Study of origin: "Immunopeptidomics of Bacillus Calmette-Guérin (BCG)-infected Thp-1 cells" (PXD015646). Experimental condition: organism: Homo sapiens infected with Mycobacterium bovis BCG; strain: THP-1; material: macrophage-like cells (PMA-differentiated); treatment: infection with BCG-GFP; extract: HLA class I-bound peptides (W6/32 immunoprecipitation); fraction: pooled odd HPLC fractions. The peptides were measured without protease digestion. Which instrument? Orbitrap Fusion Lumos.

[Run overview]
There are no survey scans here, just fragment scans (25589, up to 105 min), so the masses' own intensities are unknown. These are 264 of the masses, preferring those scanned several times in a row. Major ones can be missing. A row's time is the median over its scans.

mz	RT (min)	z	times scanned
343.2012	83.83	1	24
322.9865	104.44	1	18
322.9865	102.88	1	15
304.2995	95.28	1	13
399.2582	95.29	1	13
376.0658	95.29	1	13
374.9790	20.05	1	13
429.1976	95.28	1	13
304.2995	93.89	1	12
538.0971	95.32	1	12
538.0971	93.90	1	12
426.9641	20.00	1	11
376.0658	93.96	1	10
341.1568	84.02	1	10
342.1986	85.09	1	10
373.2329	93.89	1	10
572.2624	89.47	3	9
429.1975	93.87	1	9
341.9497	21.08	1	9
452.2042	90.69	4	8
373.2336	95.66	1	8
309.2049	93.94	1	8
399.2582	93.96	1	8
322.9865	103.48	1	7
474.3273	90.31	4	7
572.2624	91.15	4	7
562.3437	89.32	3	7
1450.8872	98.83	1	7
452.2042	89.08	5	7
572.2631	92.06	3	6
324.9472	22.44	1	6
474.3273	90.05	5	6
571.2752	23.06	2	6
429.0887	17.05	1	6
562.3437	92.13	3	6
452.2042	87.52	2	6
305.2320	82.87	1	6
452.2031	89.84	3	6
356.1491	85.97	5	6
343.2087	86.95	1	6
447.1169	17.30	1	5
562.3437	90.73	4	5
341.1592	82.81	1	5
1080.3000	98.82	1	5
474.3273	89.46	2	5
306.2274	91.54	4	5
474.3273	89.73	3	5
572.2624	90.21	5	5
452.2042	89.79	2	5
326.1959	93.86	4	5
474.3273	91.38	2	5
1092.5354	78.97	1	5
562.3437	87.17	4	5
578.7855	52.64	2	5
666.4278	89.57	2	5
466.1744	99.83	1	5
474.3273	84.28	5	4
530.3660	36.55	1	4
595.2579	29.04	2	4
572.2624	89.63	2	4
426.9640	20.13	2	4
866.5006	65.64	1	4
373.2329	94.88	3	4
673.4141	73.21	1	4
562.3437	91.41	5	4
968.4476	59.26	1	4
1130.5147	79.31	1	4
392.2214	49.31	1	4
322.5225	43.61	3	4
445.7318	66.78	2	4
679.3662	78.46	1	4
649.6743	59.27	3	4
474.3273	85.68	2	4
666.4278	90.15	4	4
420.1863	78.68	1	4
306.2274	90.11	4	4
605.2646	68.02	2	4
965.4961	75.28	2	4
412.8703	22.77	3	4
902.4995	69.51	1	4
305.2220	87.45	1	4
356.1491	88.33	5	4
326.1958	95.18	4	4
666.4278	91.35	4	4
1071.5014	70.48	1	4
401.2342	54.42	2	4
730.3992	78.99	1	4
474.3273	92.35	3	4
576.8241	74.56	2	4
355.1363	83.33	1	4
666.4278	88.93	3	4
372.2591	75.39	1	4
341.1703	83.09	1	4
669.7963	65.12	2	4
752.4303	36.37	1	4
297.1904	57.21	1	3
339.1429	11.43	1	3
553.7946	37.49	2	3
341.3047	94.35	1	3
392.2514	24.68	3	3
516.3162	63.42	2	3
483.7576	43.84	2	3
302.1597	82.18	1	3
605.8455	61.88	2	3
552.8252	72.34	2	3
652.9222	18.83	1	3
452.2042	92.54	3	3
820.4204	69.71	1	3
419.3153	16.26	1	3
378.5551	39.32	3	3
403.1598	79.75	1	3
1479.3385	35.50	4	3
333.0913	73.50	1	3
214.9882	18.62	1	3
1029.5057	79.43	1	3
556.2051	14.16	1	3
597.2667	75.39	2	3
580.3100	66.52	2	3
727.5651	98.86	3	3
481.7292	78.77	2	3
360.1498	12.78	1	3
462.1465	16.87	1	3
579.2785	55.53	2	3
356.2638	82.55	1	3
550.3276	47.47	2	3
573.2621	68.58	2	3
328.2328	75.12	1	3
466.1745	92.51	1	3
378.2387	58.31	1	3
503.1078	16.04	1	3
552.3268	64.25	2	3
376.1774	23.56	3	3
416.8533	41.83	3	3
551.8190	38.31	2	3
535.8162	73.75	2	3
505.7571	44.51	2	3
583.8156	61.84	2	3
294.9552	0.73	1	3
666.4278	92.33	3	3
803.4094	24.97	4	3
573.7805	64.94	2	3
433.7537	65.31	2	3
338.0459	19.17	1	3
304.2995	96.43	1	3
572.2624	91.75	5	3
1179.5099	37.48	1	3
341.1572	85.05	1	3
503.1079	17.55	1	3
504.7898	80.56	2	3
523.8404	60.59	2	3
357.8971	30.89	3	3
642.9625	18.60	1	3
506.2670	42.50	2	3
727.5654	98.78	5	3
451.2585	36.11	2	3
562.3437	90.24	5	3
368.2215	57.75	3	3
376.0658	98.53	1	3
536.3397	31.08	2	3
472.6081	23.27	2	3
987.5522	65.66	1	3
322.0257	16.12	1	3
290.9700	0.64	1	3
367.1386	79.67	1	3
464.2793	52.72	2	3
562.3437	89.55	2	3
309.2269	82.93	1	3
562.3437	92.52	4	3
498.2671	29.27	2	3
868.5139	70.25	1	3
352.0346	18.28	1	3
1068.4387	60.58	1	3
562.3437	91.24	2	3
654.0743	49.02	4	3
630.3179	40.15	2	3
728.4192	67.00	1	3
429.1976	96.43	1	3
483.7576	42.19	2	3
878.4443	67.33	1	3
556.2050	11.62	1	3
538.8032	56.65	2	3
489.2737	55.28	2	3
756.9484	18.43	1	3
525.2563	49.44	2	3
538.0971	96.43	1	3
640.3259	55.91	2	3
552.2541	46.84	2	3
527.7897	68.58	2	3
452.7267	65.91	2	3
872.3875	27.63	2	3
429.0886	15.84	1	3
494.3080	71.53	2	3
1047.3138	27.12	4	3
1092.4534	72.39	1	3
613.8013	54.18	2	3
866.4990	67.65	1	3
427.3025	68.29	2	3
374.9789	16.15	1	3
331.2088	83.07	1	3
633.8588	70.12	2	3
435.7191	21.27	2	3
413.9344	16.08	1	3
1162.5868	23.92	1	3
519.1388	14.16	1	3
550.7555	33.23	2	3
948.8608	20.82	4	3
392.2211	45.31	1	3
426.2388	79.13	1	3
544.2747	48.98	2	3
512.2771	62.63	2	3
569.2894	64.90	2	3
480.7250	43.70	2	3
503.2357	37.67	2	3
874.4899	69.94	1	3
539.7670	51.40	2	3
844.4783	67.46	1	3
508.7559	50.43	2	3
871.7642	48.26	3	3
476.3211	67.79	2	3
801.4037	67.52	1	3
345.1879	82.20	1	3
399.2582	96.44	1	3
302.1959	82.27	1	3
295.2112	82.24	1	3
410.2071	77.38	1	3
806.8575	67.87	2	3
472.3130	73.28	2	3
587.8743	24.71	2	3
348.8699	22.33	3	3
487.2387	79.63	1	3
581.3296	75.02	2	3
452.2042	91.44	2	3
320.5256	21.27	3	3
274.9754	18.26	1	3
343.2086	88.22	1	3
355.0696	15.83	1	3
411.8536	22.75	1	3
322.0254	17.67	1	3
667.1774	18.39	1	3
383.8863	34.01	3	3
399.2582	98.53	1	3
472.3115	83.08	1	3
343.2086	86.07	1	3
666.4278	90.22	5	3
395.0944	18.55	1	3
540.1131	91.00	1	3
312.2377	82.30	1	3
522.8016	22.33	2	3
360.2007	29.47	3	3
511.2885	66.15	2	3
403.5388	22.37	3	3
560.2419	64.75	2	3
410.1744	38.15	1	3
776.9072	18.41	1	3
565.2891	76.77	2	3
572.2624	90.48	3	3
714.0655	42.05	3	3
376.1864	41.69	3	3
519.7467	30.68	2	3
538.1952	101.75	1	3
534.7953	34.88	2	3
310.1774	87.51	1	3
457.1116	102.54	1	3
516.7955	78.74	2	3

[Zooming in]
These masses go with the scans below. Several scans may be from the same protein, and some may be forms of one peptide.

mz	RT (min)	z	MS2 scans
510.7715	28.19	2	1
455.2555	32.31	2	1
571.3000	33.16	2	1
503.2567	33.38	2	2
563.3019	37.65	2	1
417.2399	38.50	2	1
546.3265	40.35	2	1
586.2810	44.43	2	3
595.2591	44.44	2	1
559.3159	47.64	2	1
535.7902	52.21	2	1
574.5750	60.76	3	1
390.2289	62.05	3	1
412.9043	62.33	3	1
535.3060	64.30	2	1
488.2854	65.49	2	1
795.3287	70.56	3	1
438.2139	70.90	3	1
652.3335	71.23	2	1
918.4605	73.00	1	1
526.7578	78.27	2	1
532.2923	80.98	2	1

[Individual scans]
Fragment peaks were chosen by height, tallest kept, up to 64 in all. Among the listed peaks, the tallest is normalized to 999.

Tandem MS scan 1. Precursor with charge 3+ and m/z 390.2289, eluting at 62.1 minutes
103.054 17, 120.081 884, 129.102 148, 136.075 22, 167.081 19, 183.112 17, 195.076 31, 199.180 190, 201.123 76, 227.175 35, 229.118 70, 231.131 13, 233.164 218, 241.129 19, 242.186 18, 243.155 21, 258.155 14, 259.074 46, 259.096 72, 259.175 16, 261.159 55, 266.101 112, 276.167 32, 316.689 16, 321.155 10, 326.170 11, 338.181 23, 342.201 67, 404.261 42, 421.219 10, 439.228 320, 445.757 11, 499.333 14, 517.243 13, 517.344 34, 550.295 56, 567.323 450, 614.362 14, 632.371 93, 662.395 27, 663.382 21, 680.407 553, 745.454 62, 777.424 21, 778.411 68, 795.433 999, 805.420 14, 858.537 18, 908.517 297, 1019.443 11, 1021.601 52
Explained peaks: 338.181 y2 +RY | 439.228 y3 +T | 567.323 y4 +K | 680.407 y5 +L | 795.433 y6 +D | 908.517 y7 +I | 1021.601 y8 +L | 261.159 b2 +FL | 321.155 y2-NH3 | 421.219 y3-H2O | 550.295 y4-NH3 | 662.395 y5-H2O | 663.382 y5-NH3 | 777.424 y6-H2O | 778.411 y6-NH3 | 445.757 y7-H2O++ | 233.164 a2 | 199.180 internal-LI-CO | 201.123 internal-ID-CO | 227.175 internal-LI | 229.118 internal-ID | 242.186 internal-LK | 258.155 internal-TR | 342.201 internal-LID | 499.333 internal-LKTR | 120.081 F immonium | 136.075 Y immonium
Suggested sequence: FLIDLKTRY
Certainty: 99%
Other contenders: none
Source protein: Cyclin-H (CCNH, P51946, Homo sapiens)

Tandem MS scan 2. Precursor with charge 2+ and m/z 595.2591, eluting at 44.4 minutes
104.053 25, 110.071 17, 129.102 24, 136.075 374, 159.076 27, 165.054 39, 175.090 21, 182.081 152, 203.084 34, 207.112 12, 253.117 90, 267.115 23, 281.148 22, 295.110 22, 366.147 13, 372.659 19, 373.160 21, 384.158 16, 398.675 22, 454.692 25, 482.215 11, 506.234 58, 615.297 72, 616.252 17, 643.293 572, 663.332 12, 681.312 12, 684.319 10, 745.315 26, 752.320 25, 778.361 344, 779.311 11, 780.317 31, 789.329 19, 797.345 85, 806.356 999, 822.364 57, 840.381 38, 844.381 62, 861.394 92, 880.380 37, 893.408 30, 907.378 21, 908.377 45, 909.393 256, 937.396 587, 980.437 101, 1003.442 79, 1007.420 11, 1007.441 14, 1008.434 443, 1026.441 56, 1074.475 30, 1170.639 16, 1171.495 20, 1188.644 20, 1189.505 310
Explained peaks: 182.081 y1 +Y | 253.117 y2 +A | 384.158 y3 +M | 840.381 y6 +RHY | 1003.442 y7 +Y | 1074.475 y8 +A | 506.234 b4 | 643.293 b5 +H | 806.356 b6 +Y | 937.396 b7 +M | 1008.434 b8 +A | 366.147 y3-H2O | 789.329 b6-NH3 | 159.076 a2 | 615.297 a5 | 778.361 a6 | 980.437 a8 | 1189.505 prec | 175.090 internal-MA-CO | 203.084 internal-MA | 267.115 internal-YM-CO | 295.110 internal-YM | 104.053 M immonium | 110.071 H immonium | 136.075 Y immonium
Suggested sequence: DAYRHYMAY
Certainty: 99%
Other contenders: none
Source protein: Zinc finger protein 318 (ZNF318, Q5VUA4, Homo sapiens)

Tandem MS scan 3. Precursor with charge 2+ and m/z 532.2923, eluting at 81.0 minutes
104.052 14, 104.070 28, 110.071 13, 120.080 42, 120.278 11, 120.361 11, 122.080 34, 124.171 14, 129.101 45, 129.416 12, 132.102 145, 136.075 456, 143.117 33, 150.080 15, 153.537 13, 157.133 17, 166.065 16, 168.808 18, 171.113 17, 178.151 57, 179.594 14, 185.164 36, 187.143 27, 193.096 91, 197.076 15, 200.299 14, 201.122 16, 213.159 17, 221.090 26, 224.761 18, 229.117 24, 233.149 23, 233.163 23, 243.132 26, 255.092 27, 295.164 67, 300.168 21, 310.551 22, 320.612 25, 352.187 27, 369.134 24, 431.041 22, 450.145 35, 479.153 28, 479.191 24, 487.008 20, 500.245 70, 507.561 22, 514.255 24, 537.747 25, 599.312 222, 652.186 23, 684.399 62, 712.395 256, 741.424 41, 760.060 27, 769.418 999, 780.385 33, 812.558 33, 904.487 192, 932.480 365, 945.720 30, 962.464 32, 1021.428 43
Explained peaks: 132.102 y1 +I | 295.164 y2 +Y | 352.187 y3 +G | 500.245 b4 | 599.312 b5 +V | 712.395 b6 +L | 769.418 b7 +G | 932.480 b8 +Y | 684.399 a6 | 741.424 a7 | 904.487 a8 | 143.117 internal-LG-CO | 171.113 internal-LG | 185.164 internal-VL-CO | 193.096 internal-GY-CO | 201.122 internal-LD-CO | 213.159 internal-VL | 221.090 internal-GY | 229.117 internal-LD | 136.075 Y immonium
Suggested sequence: RLDDVLGYI
Certainty: 98%
Other contenders: none
Source protein: Transcription factor EB (TFEB, P19484, Homo sapiens)

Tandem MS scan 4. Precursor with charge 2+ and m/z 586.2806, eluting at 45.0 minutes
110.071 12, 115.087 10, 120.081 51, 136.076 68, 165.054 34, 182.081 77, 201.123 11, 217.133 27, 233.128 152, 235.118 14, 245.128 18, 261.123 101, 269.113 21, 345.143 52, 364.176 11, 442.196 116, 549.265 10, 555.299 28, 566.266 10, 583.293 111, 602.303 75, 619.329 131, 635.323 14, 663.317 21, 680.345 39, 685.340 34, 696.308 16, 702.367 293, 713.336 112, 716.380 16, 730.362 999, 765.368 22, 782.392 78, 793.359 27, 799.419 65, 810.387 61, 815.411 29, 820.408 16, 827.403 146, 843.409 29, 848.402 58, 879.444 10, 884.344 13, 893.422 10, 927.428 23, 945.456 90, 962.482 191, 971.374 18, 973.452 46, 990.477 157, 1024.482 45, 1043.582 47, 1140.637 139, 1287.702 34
Explained peaks: 182.081 y1 +Y | 345.143 y2 +Y | 442.196 y3 +P | 927.428 y7 | 1024.482 y8 +P | 245.128 b2 +FP | 602.303 b5 +RSN | 730.362 b6 +Q | 990.477 b8 +PY | 713.336 b6-NH3 | 810.387 b7-NH3 | 973.452 b8-NH3 | 217.133 a2 | 702.367 a6 | 962.482 a8 | 233.128 internal-PY-CO | 261.123 internal-PY | 583.293 internal-PRSNQ | 680.345 internal-PRSNQP | 120.081 F immonium | 136.076 Y immonium
Suggested sequence: FPRSNQPYY
Certainty: 99%
Other contenders: none
Source protein: Caprin-1 (CAPRIN1, Q14444, Homo sapiens)

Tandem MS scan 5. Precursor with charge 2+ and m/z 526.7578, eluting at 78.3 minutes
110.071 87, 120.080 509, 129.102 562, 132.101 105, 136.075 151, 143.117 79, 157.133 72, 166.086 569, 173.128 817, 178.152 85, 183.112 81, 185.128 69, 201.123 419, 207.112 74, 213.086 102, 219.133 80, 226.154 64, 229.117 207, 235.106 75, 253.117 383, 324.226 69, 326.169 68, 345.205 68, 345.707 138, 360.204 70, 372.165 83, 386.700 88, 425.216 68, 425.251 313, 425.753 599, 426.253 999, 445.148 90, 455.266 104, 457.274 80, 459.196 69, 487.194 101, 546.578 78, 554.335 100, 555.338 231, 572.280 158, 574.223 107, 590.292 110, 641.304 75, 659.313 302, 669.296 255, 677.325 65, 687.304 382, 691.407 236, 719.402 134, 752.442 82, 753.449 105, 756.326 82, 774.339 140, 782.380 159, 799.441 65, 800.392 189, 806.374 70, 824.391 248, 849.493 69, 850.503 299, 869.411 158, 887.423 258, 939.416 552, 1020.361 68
Explained peaks: 166.086 y1 +F | 253.117 y2 +S | 590.292 y5 +HSL | 677.325 y6 +S | 824.391 y7 +F | 939.416 y8 +D | 229.117 b2 +LD | 687.304 b6 | 800.392 b7 +L | 887.423 b8 +S | 235.106 y2-H2O | 572.280 y5-H2O | 659.313 y6-H2O | 806.374 y7-H2O | 669.296 b6-H2O | 782.380 b7-H2O | 869.411 b8-H2O | 201.123 a2 | 372.165 internal-FSH | 425.216 internal-SHSL | 459.196 internal-FSHS | 487.194 internal-DFSH | 110.071 H immonium | 120.080 F immonium
Suggested sequence: LDFSHSLSF
Certainty: 99%
Other contenders: none
Source protein: Transcription factor EB (TFEB, P19484, Homo sapiens)

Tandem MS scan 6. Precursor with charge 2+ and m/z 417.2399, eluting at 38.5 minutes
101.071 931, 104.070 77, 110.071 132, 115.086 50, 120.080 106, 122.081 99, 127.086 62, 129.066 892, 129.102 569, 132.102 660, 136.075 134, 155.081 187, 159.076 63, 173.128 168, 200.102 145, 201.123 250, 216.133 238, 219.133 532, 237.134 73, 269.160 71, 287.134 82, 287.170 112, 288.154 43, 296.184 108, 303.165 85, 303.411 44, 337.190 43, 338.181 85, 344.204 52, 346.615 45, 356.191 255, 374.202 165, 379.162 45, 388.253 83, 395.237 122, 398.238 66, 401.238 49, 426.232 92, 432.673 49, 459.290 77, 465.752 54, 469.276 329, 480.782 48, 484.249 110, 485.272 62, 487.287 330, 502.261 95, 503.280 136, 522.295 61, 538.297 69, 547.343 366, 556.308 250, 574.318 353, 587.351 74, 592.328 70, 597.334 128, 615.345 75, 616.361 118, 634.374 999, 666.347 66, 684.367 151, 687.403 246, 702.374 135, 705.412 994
Explained peaks: 132.102 y1 +L | 219.133 y2 +S | 547.343 y5 +KSL | 634.374 y6 +S | 705.412 y7 +A | 129.066 b2 +GA | 200.102 b3 +A | 287.134 b4 +S | 502.261 b6 +KS | 615.345 b7 +L | 702.374 b8 +S | 201.123 y2-H2O | 401.238 y4-H2O | 616.361 y6-H2O | 687.403 y7-H2O | 344.204 y7-H2O++ | 484.249 b6-H2O | 597.334 b7-H2O | 684.367 b8-H2O | 101.071 a2 | 587.351 a7 | 159.076 internal-AS | 216.133 internal-SK | 269.160 internal-ASK-H2O | 287.170 internal-ASK | 288.154 internal-SLS | 303.165 internal-SKS | 374.202 internal-ASKS
Suggested sequence: GAASKSLSL
Certainty: 99%
Other contenders: none
Source protein: Meiosis regulator and mRNA stability factor 1 (MARF1, Q9Y4F3, Homo sapiens)

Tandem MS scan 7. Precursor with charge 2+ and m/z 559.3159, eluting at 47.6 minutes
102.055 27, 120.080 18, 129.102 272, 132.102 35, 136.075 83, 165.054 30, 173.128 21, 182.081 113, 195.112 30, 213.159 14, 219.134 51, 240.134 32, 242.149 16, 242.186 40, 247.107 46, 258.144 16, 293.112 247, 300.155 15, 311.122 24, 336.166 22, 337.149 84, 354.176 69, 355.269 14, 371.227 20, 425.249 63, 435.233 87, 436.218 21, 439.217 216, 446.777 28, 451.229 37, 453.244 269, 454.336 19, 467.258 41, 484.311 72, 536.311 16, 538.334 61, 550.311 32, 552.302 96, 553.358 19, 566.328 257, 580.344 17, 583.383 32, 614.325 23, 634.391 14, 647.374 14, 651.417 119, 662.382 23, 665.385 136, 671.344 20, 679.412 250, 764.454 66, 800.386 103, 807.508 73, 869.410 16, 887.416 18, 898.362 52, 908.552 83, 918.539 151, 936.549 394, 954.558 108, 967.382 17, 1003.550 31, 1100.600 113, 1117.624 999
Explained peaks: 182.081 y1 +Y | 311.122 y2 +E | 439.217 y3 +K | 552.302 y4 +I | 665.385 y5 +L | 764.454 y6 +V | 446.777 y7++ +K | 354.176 b3 +[Gln->pyro-Glu]-QNK | 453.244 b4 +V | 566.328 b5 +L | 679.412 b6 +I | 807.508 b7 +K | 936.549 b8 +E | 293.112 y2-H2O | 647.374 y5-H2O | 336.166 b3-H2O | 337.149 b3-NH3 | 435.233 b4-H2O | 436.218 b4-NH3 | 662.382 b6-NH3 | 918.539 b8-H2O | 425.249 a4 | 538.334 a5 | 651.417 a6 | 908.552 a8 | 550.311 prec-H2O++ | 1117.624 prec | 213.159 internal-VL | 240.134 internal-KE-H2O | 242.186 internal-IK | 258.144 internal-KE | 355.269 internal-LIK | 371.227 internal-IKE | 454.336 internal-KVLI | 484.311 internal-LIKE | 102.055 E immonium | 136.075 Y immonium
Suggested sequence: [Gln->pyro-Glu]-QNKVLIKEY
Certainty: 99%
Other contenders: none
Source protein: Testis-specific Y-encoded-like protein 5 (TSPYL5, Q86VY4, Homo sapiens)

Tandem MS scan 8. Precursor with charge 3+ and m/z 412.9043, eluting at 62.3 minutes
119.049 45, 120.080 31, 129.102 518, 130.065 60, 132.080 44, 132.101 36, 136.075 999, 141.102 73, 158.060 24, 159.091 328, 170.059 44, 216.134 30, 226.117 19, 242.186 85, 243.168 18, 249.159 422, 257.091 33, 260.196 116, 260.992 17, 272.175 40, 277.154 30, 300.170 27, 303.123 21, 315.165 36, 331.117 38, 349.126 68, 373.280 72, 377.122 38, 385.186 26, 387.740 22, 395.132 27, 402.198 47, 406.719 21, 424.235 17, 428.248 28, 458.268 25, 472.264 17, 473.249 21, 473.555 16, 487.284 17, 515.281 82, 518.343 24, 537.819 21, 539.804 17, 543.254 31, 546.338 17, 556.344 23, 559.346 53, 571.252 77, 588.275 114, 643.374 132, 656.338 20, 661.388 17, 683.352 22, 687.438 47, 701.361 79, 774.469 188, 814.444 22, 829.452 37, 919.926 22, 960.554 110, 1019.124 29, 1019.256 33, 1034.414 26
Explained peaks: 132.101 y1 +L | 260.196 y2 +K | 373.280 y3 +L | 559.346 y5 +AD | 687.438 y6 +K | 774.469 y7 +S | 387.740 y7++ | 960.554 y8 +W | 277.154 b2 +YI | 242.186 y2-H2O | 243.168 y2-NH3 | 472.264 y8-NH3++ | 249.159 a2 | 216.134 internal-SK | 272.175 internal-IW-CO | 300.170 internal-IW | 315.165 internal-KAD | 402.198 internal-SKAD | 428.248 internal-KADL | 473.249 internal-WSKA | 136.075 Y immonium | 159.091 W immonium
Suggested sequence: YIWSKADLKL
Certainty: 99%
Other contenders: none
Source protein: S-adenosylmethionine-dependent nucleotide dehydratase RSAD2 (RSAD2, Q8WXG1, Homo sapiens)

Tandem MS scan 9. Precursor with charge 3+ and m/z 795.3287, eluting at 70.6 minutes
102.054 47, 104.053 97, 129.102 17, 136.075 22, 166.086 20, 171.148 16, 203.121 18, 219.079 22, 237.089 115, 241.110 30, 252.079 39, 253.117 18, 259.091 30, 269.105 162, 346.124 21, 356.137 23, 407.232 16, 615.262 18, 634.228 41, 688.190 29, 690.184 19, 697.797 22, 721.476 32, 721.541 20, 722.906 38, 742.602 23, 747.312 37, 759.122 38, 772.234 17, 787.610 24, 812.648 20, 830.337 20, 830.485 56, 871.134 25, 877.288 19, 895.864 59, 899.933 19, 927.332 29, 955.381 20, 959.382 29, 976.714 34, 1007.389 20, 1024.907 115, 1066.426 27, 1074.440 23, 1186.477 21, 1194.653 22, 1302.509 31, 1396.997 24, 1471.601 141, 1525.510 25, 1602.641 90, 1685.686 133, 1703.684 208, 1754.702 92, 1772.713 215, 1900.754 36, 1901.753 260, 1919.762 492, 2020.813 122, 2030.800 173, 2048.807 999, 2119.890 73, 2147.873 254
Explained peaks: 237.089 y2 +MS | 269.105 b2 +MH | 356.137 b3 +S | 634.228 b5 +YD | 747.312 b6 +L | 1186.477 b10 | 1471.601 b13 +LGD | 1602.641 b14 +M | 1703.684 b15 +T | 895.864 b16++ +S | 1919.762 b17 +E | 2048.807 b18 +E | 1024.907 b18++ | 2147.873 b19 +V | 1074.440 b19++ | 219.079 y2-H2O | 1685.686 b15-H2O | 1772.713 b16-H2O | 1901.753 b17-H2O | 2030.800 b18-H2O | 241.110 a2 | 2020.813 a18 | 2119.890 a19 | 259.091 internal-EE | 346.124 internal-SEE | 102.054 E immonium | 104.053 M immonium | 136.075 Y immonium
Suggested sequence: MHSYDLGMNHLGDMTSEEVMS
Certainty: 99%
Other contenders: none
Source protein: Cathepsin S (CTSS, P25774, Homo sapiens)

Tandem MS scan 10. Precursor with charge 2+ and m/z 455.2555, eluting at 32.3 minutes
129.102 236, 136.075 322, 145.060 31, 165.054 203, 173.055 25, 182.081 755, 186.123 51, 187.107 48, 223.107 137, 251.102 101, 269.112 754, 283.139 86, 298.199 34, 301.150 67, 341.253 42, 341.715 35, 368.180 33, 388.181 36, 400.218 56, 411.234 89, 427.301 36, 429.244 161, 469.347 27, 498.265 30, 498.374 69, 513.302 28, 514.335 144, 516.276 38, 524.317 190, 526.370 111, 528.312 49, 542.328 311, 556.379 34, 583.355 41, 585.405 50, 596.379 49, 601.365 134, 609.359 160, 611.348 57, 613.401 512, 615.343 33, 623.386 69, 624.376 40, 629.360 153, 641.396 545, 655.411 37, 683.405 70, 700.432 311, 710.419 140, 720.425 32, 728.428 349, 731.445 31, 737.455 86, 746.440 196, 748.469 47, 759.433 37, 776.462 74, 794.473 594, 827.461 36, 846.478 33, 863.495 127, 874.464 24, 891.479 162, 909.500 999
Explained peaks: 182.081 y1 +Y | 269.112 y2 +S | 368.180 y3 +V | 609.359 y5 +KI | 737.455 y6 +K | 794.473 y7 +G | 173.055 b2 +DG | 301.150 b3 +K | 429.244 b4 +K | 542.328 b5 +I | 641.396 b6 +V | 728.428 b7 +S | 251.102 y2-H2O | 720.425 y6-NH3 | 776.462 y7-H2O | 283.139 b3-H2O | 411.234 b4-H2O | 524.317 b5-H2O | 623.386 b6-H2O | 624.376 b6-NH3 | 710.419 b7-H2O | 145.060 a2 | 514.335 a5 | 613.401 a6 | 700.432 a7 | 909.500 prec | 186.123 internal-GK | 187.107 internal-VS | 341.253 internal-KIV | 427.301 internal-GKKI | 469.347 internal-KKIV | 136.075 Y immonium
Suggested sequence: DGKKIVSY
Certainty: 99%
Other contenders: none
Source protein: Nuclease EXOG, mitochondrial (EXOG, Q9Y2C4, Homo sapiens)

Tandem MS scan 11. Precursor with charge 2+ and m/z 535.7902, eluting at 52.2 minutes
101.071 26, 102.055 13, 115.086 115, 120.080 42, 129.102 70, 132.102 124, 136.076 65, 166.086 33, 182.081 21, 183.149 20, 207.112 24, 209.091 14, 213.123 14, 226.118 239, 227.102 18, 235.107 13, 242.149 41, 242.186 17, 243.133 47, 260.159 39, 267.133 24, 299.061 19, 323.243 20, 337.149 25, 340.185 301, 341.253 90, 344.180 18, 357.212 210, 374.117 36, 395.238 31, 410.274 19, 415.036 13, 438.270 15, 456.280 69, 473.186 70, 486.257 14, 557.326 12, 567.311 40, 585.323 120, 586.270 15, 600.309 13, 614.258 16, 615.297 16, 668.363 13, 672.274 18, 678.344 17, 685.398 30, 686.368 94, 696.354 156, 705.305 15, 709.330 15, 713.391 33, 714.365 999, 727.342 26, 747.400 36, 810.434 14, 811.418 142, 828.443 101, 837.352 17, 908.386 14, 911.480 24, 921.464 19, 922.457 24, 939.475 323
Explained peaks: 132.102 y1 +L | 260.159 y2 +Q | 357.212 y3 +P | 486.257 y4 +E | 615.297 y5 +E | 242.186 b2 +KL | 341.253 b3 +V | 456.280 b4 +D | 585.323 b5 +E | 714.365 b6 +E | 811.418 b7 +P | 939.475 b8 +Q | 242.149 y2-H2O | 243.133 y2-NH3 | 340.185 y3-NH3 | 323.243 b3-H2O | 438.270 b4-H2O | 567.311 b5-H2O | 696.354 b6-H2O | 921.464 b8-H2O | 922.457 b8-NH3 | 557.326 a5 | 686.368 a6 | 911.480 a8 | 209.091 internal-EP-H2O | 226.118 internal-PQ | 227.102 internal-EP | 374.117 internal-DEE | 473.186 internal-VDEE | 101.071 Q immonium | 102.055 E immonium
Suggested sequence: KLVDEEPQL
Certainty: 95%
Other contenders: none
Source protein: ATP-binding cassette sub-family F member 2 (ABCF2, Q9UG63, Homo sapiens)

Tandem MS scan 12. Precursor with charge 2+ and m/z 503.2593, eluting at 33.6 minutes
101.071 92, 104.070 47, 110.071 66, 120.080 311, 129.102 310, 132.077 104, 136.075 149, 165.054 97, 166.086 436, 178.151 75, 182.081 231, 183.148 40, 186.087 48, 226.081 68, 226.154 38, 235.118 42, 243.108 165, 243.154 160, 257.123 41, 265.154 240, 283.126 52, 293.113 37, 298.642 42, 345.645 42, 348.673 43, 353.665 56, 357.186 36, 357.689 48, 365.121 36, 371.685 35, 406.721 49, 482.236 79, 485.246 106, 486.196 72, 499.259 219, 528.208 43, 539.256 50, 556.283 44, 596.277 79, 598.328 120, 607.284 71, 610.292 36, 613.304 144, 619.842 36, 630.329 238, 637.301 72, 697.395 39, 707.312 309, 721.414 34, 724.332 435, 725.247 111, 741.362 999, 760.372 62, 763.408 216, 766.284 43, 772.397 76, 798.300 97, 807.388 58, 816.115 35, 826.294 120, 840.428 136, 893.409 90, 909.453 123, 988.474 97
Explained peaks: 166.086 y1 +F | 265.154 y2 +V | 763.408 y7 | 243.108 b2 +NQ | 485.246 b4 +KN | 556.283 b5 +A | 613.304 b6 +G | 741.362 b7 +Q | 840.428 b8 +V | 226.081 b2-NH3 | 539.256 b5-NH3 | 596.277 b6-NH3 | 298.642 b6-NH3++ | 724.332 b7-NH3 | 186.087 internal-NA | 257.123 internal-AGQ | 101.071 Q immonium | 120.080 F immonium
Suggested sequence: NQKNAGQVF
Certainty: 99%
Other contenders: none
Source protein: Synaptojanin-1 (SYNJ1, O43426, Homo sapiens)

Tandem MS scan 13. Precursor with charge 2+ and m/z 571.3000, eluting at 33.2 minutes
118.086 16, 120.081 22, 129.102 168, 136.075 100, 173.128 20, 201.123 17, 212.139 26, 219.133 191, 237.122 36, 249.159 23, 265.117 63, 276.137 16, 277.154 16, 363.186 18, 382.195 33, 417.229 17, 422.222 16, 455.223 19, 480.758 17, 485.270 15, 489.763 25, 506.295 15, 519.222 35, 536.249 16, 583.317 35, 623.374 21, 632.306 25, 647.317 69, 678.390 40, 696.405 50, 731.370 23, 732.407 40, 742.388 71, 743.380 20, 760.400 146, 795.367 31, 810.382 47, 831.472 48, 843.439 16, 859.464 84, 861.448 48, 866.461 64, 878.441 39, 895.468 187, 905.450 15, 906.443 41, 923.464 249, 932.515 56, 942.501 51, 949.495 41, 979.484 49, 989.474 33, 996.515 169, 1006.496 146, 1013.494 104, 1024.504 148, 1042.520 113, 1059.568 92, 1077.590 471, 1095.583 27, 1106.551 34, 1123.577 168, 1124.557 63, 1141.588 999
Explained peaks: 118.086 y1 +V | 219.133 y2 +T | 382.195 y3 +Y | 623.374 y5 +KL | 866.461 y7 +NE | 1013.494 y8 +M[Oxidation] | 276.137 b2 +KM[Oxidation] | 519.222 b4 +NE | 647.317 b5 +K | 760.400 b6 +L | 923.464 b7 +Y | 1024.504 b8 +T | 201.123 y2-H2O | 949.495 y8-CH4SO | 212.139 b2-CH4SO | 455.223 b4-CH4SO | 583.317 b5-CH4SO | 696.405 b6-CH4SO | 742.388 b6-H2O | 743.380 b6-NH3 | 859.464 b7-CH4SO | 905.450 b7-H2O | 906.443 b7-NH3 | 1006.496 b8-H2O | 732.407 a6 | 895.468 a7 | 996.515 a8 | 1141.588 prec | 485.270 internal-NEKL | 506.295 internal-KLYT | 136.075 Y immonium
Suggested sequence: KM[Oxidation]NEKLYTV
Certainty: 99%
Other contenders: none
Source protein: Sister chromatid cohesion protein PDS5 homolog B (PDS5B, Q9NTI5, Homo sapiens)

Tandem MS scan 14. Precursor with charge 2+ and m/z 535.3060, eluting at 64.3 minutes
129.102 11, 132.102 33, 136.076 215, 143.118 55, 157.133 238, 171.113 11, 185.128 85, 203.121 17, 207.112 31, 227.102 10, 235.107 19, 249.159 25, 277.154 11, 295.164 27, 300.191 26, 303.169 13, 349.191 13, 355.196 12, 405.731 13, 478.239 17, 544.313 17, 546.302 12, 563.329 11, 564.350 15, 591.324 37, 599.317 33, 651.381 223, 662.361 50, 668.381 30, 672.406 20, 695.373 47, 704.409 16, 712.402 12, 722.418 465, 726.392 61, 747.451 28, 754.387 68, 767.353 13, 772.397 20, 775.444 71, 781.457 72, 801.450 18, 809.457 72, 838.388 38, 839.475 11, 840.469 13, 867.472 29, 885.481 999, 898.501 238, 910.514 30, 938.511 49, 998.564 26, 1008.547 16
Explained peaks: 132.102 y1 +L | 295.164 y2 +Y | 564.350 y4 +RL | 651.381 y5 +S | 722.418 y6 +A | 885.481 y7 +Y | 998.564 y8 +L | 185.128 b2 +AL | 662.361 b6 | 775.444 b7 +L | 938.511 b8 +Y | 277.154 y2-H2O | 704.409 y6-H2O | 867.472 y7-H2O | 157.133 a2 | 747.451 a7 | 910.514 a8 | 207.112 internal-YA-CO | 235.107 internal-YA | 478.239 internal-YASR | 136.076 Y immonium
Suggested sequence: ALYASRLYL
Certainty: 99%
Other contenders: none
Source protein: Mannose-1-phosphate guanylyltransferase regulatory subunit alpha (GMPPA, Q96IJ6, Homo sapiens)

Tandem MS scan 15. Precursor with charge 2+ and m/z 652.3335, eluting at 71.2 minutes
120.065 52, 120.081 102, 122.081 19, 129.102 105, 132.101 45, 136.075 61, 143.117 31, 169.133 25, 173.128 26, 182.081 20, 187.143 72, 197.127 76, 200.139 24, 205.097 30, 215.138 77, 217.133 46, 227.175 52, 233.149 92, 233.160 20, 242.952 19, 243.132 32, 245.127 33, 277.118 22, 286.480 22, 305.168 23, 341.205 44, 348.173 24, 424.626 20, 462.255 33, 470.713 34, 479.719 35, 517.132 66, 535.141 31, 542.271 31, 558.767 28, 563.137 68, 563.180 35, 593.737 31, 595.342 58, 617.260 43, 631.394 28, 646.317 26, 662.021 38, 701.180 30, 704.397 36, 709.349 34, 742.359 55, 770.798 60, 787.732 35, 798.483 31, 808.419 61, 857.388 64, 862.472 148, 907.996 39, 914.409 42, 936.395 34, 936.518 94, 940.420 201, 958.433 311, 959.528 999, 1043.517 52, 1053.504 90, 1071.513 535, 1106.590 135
Explained peaks: none
Suggested sequence: none found

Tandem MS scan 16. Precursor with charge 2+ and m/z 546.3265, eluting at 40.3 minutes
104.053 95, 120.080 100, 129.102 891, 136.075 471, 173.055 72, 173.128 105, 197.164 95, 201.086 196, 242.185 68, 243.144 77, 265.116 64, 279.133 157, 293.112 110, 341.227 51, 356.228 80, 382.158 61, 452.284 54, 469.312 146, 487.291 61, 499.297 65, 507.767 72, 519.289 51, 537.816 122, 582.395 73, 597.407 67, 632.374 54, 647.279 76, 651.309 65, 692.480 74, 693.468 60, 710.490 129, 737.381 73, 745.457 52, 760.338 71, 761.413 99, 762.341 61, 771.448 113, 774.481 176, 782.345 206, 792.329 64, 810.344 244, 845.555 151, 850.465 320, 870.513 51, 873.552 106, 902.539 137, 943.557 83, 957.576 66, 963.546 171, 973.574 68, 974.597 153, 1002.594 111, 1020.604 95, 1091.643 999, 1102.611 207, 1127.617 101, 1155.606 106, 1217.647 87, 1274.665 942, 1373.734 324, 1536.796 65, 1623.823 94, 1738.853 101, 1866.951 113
Explained peaks: 382.158 y3 +YEA | 737.381 y6 +NKI | 850.465 y7 +L | 963.546 y8 +L | 242.185 b2 +KL | 469.312 b4 +LN | 597.407 b5 +K | 710.490 b6 +I | 873.552 b7 +Y | 1002.594 b8 +E | 201.086 y2-H2O | 452.284 b4-NH3 | 692.480 b6-H2O | 693.468 b6-NH3 | 845.555 a7 | 974.597 a8 | 537.816 prec-NH3++ | 1091.643 prec | 356.228 internal-LNK | 519.289 internal-NKIY | 136.075 Y immonium
Suggested sequence: KLLNKIYEA
Certainty: 99%
Other contenders: none
Source protein: Nucleolar pre-ribosomal-associated protein 1 (URB1, O60287, Homo sapiens)

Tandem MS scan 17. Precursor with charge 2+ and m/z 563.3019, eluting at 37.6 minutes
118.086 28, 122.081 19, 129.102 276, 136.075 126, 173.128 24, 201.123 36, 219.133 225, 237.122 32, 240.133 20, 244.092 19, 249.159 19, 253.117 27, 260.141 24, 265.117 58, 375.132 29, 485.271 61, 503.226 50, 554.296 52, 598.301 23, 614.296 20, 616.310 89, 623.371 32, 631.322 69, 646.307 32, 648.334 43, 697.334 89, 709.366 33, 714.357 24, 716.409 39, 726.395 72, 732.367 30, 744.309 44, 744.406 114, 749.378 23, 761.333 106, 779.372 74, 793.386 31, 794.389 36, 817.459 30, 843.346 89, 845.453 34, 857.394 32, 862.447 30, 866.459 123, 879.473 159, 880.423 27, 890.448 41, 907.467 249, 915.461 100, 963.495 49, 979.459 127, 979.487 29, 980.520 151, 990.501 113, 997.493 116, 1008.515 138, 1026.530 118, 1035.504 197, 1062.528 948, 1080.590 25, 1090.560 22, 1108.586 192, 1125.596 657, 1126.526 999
Against scan 13, the neutral mass is about 16.00 Da lighter. The peaks in common include that scan's y1, y2, y5 and y7. Shifted by that mass: scan 13's b2 to 260.141, b4 to 503.226, b5 to 631.322, b6 to 744.406, b7 to 907.467.
Explained peaks: 118.086 y1 +V | 219.133 y2 +T | 623.371 y5 +KLY | 866.459 y7 +NE | 997.493 y8 +M | 260.141 b2 +KM | 503.226 b4 +NE | 631.322 b5 +K | 744.406 b6 +L | 907.467 b7 +Y | 1008.515 b8 +T | 201.123 y2-H2O | 979.487 y8-H2O | 614.296 b5-NH3 | 726.395 b6-H2O | 890.448 b7-NH3 | 990.501 b8-H2O | 716.409 a6 | 879.473 a7 | 980.520 a8 | 554.296 prec-H2O++ | 1125.596 prec | 375.132 internal-MNE | 485.271 internal-NEKL | 136.075 Y immonium
Suggested sequence: KMNEKLYTV
Certainty: 99%
Other contenders: none
Source protein: Sister chromatid cohesion protein PDS5 homolog B (PDS5B, Q9NTI5, Homo sapiens)

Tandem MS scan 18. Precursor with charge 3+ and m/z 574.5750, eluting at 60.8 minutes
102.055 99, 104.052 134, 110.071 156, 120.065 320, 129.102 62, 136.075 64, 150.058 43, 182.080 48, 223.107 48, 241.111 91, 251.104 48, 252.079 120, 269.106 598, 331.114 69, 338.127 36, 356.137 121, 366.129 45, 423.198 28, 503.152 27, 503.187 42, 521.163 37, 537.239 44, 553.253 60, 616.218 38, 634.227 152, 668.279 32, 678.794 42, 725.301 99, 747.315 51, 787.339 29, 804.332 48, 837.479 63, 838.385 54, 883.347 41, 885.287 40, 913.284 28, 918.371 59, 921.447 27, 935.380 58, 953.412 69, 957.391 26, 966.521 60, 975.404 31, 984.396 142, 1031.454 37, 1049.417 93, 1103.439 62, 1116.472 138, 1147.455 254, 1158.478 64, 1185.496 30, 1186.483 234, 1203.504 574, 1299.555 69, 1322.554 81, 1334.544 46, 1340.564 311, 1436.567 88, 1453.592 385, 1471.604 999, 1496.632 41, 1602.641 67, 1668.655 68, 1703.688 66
Relative to scan 9, the neutral mass is about 662.26 Da lighter. The peaks in common include scan 9's b2, b3, b5, b6, b10, b13 and b14.
Explained peaks: 120.065 y1 +T | 251.104 y2 +M | 366.129 y3 +D | 787.339 y7 | 918.371 y8 +M | 975.404 y9 +G | 1203.504 y11 +DL | 1453.592 y13 +SY | 269.106 b2 +MH | 356.137 b3 +S | 634.227 b5 +YD | 747.315 b6 +L | 804.332 b7 +G | 935.380 b8 +M | 1049.417 b9 +N | 1186.483 b10 +H | 1299.555 b11 +L | 678.794 b12++ +G | 1471.604 b13 +D | 1602.641 b14 +M | 102.055 y1-H2O | 957.391 y9-H2O | 1185.496 y11-H2O | 1436.567 y13-NH3 | 338.127 b3-H2O | 616.218 b5-H2O | 241.111 a2 | 1158.478 a10 | 423.198 internal-HLGD | 503.187 internal-HSYD | 104.052 M immonium | 110.071 H immonium | 136.075 Y immonium
Suggested sequence: MHSYDLGMNHLGDMT
Certainty: 99%
Other contenders: none
Source protein: Cathepsin S (CTSS, P25774, Homo sapiens)

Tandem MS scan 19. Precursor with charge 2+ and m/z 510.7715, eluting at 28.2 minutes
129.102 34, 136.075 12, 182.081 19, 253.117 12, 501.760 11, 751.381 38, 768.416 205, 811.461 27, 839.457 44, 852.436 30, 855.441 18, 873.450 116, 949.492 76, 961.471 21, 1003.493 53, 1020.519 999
Explained peaks: 182.081 y1 +Y | 253.117 y2 +A | 852.436 y7 | 949.492 y8 +P | 768.416 b7 | 839.457 b8 +A | 811.461 a8 | 501.760 prec-H2O++ | 136.075 Y immonium
Suggested sequence: APKRPMSAY
Certainty: 90%
Other contenders: none
Source protein: FACT complex subunit SSRP1 (SSRP1, Q08945, Homo sapiens)

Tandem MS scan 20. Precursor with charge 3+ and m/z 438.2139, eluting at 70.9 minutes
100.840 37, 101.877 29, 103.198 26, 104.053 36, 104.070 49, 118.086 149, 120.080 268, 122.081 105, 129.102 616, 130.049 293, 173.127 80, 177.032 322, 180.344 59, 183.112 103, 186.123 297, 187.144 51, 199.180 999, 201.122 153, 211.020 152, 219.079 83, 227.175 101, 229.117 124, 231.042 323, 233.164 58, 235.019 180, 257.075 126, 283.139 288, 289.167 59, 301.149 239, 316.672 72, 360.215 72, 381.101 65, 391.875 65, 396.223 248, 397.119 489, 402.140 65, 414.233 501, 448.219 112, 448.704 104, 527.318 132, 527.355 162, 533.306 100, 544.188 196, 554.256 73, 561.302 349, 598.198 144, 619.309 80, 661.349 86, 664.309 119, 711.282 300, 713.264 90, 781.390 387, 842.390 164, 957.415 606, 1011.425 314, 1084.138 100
Explained peaks: none
Suggested sequence: unassigned

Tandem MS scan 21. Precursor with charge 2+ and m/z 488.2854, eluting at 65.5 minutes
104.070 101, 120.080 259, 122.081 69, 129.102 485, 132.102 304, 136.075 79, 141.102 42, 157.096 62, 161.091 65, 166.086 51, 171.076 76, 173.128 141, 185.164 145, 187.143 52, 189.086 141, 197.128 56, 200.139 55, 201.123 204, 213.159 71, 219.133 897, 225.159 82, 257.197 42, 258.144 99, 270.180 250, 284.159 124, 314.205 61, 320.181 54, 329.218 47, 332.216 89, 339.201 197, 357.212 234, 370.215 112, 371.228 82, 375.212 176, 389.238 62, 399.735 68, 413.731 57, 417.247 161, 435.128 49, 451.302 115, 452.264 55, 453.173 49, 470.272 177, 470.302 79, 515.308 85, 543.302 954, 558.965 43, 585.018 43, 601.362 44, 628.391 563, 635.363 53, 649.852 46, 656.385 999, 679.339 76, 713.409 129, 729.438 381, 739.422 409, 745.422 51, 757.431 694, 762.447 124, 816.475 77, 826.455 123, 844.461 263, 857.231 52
Explained peaks: 132.102 y1 +L | 219.133 y2 +S | 320.181 y3 +T | 375.212 b3 +RAF | 543.302 b5 +PA | 656.385 b6 +L | 757.431 b7 +T | 844.461 b8 +S | 201.123 y2-H2O | 739.422 b7-H2O | 370.215 b7-H2O++ | 826.455 b8-H2O | 413.731 b8-H2O++ | 515.308 a5 | 628.391 a6 | 729.438 a7 | 816.475 a8 | 161.091 internal-TS-CO | 171.076 internal-TS-H2O | 189.086 internal-TS | 120.080 F immonium
Suggested sequence: RAFPALTSL
Certainty: 99%
Other contenders: none
Source protein: Monocyte differentiation antigen CD14 (CD14, P08571, Homo sapiens)

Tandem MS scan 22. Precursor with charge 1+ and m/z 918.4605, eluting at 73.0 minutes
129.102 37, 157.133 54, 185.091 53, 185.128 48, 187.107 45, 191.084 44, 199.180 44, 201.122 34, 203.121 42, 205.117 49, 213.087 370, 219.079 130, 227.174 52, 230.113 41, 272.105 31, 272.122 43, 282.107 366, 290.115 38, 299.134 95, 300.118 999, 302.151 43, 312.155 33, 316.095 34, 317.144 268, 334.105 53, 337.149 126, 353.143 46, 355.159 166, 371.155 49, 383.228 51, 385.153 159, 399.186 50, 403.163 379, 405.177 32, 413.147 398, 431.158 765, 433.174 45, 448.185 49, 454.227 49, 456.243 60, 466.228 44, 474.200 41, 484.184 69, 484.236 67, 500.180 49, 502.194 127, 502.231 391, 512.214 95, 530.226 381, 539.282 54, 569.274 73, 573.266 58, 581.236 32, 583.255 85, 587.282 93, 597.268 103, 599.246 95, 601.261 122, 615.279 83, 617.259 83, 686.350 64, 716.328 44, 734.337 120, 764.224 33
Explained peaks: 205.117 y2 +SV | 734.337 y7 | 185.128 b2 +AL | 484.236 b5 +PDS | 615.279 b6 +M | 187.107 y2-H2O | 716.328 y7-H2O | 466.228 b5-H2O | 597.268 b6-H2O | 157.133 a2 | 456.243 a5 | 587.282 a6
Suggested sequence: ALPDSMVSV
Certainty: 90%
Other contenders: none
Source protein: Next to BRCA1 gene 1 protein (NBR1, Q14596, Homo sapiens)

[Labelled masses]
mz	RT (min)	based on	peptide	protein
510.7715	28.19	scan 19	APKRPMSAY	SSRP1
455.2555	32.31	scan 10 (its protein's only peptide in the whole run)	DGKKIVSY	EXOG (rests on one peptide)
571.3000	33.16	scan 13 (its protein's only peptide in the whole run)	KM[Oxidation]NEKLYTV	PDS5B (rests on one peptide)
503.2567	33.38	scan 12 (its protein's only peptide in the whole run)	NQKNAGQVF	SYNJ1 (rests on one peptide)
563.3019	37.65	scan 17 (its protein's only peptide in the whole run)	KMNEKLYTV	PDS5B (rests on one peptide)
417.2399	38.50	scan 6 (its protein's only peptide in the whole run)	GAASKSLSL	MARF1 (rests on one peptide)
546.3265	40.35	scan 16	KLLNKIYEA	URB1
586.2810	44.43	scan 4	FPRSNQPYY	CAPRIN1
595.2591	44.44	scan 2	DAYRHYMAY	ZNF318
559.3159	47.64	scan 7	[Gln->pyro-Glu]-QNKVLIKEY	TSPYL5
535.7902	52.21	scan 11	KLVDEEPQL	ABCF2
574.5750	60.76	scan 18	MHSYDLGMNHLGDMT	CTSS
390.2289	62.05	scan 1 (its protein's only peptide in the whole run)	FLIDLKTRY	CCNH (rests on one peptide)
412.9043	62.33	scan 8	YIWSKADLKL	RSAD2
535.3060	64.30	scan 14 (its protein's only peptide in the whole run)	ALYASRLYL	GMPPA (rests on one peptide)
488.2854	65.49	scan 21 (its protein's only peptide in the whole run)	RAFPALTSL	CD14 (rests on one peptide)
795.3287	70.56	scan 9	MHSYDLGMNHLGDMTSEEVMS	CTSS
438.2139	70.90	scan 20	no label	-
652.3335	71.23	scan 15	no label	-
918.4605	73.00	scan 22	ALPDSMVSV	NBR1
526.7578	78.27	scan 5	LDFSHSLSF	TFEB
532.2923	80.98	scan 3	RLDDVLGYI	TFEB

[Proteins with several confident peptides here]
- Scans 3 and 5: 2 peptides of Transcription factor EB (TFEB, P19484, Homo sapiens). These scans cover residues 166-174 and 394-402 of its 476 residues.
- Scans 9 and 18: 2 peptides of Cathepsin S (CTSS, P25774, Homo sapiens). These scans cover residues 70-90 of its 331 residues.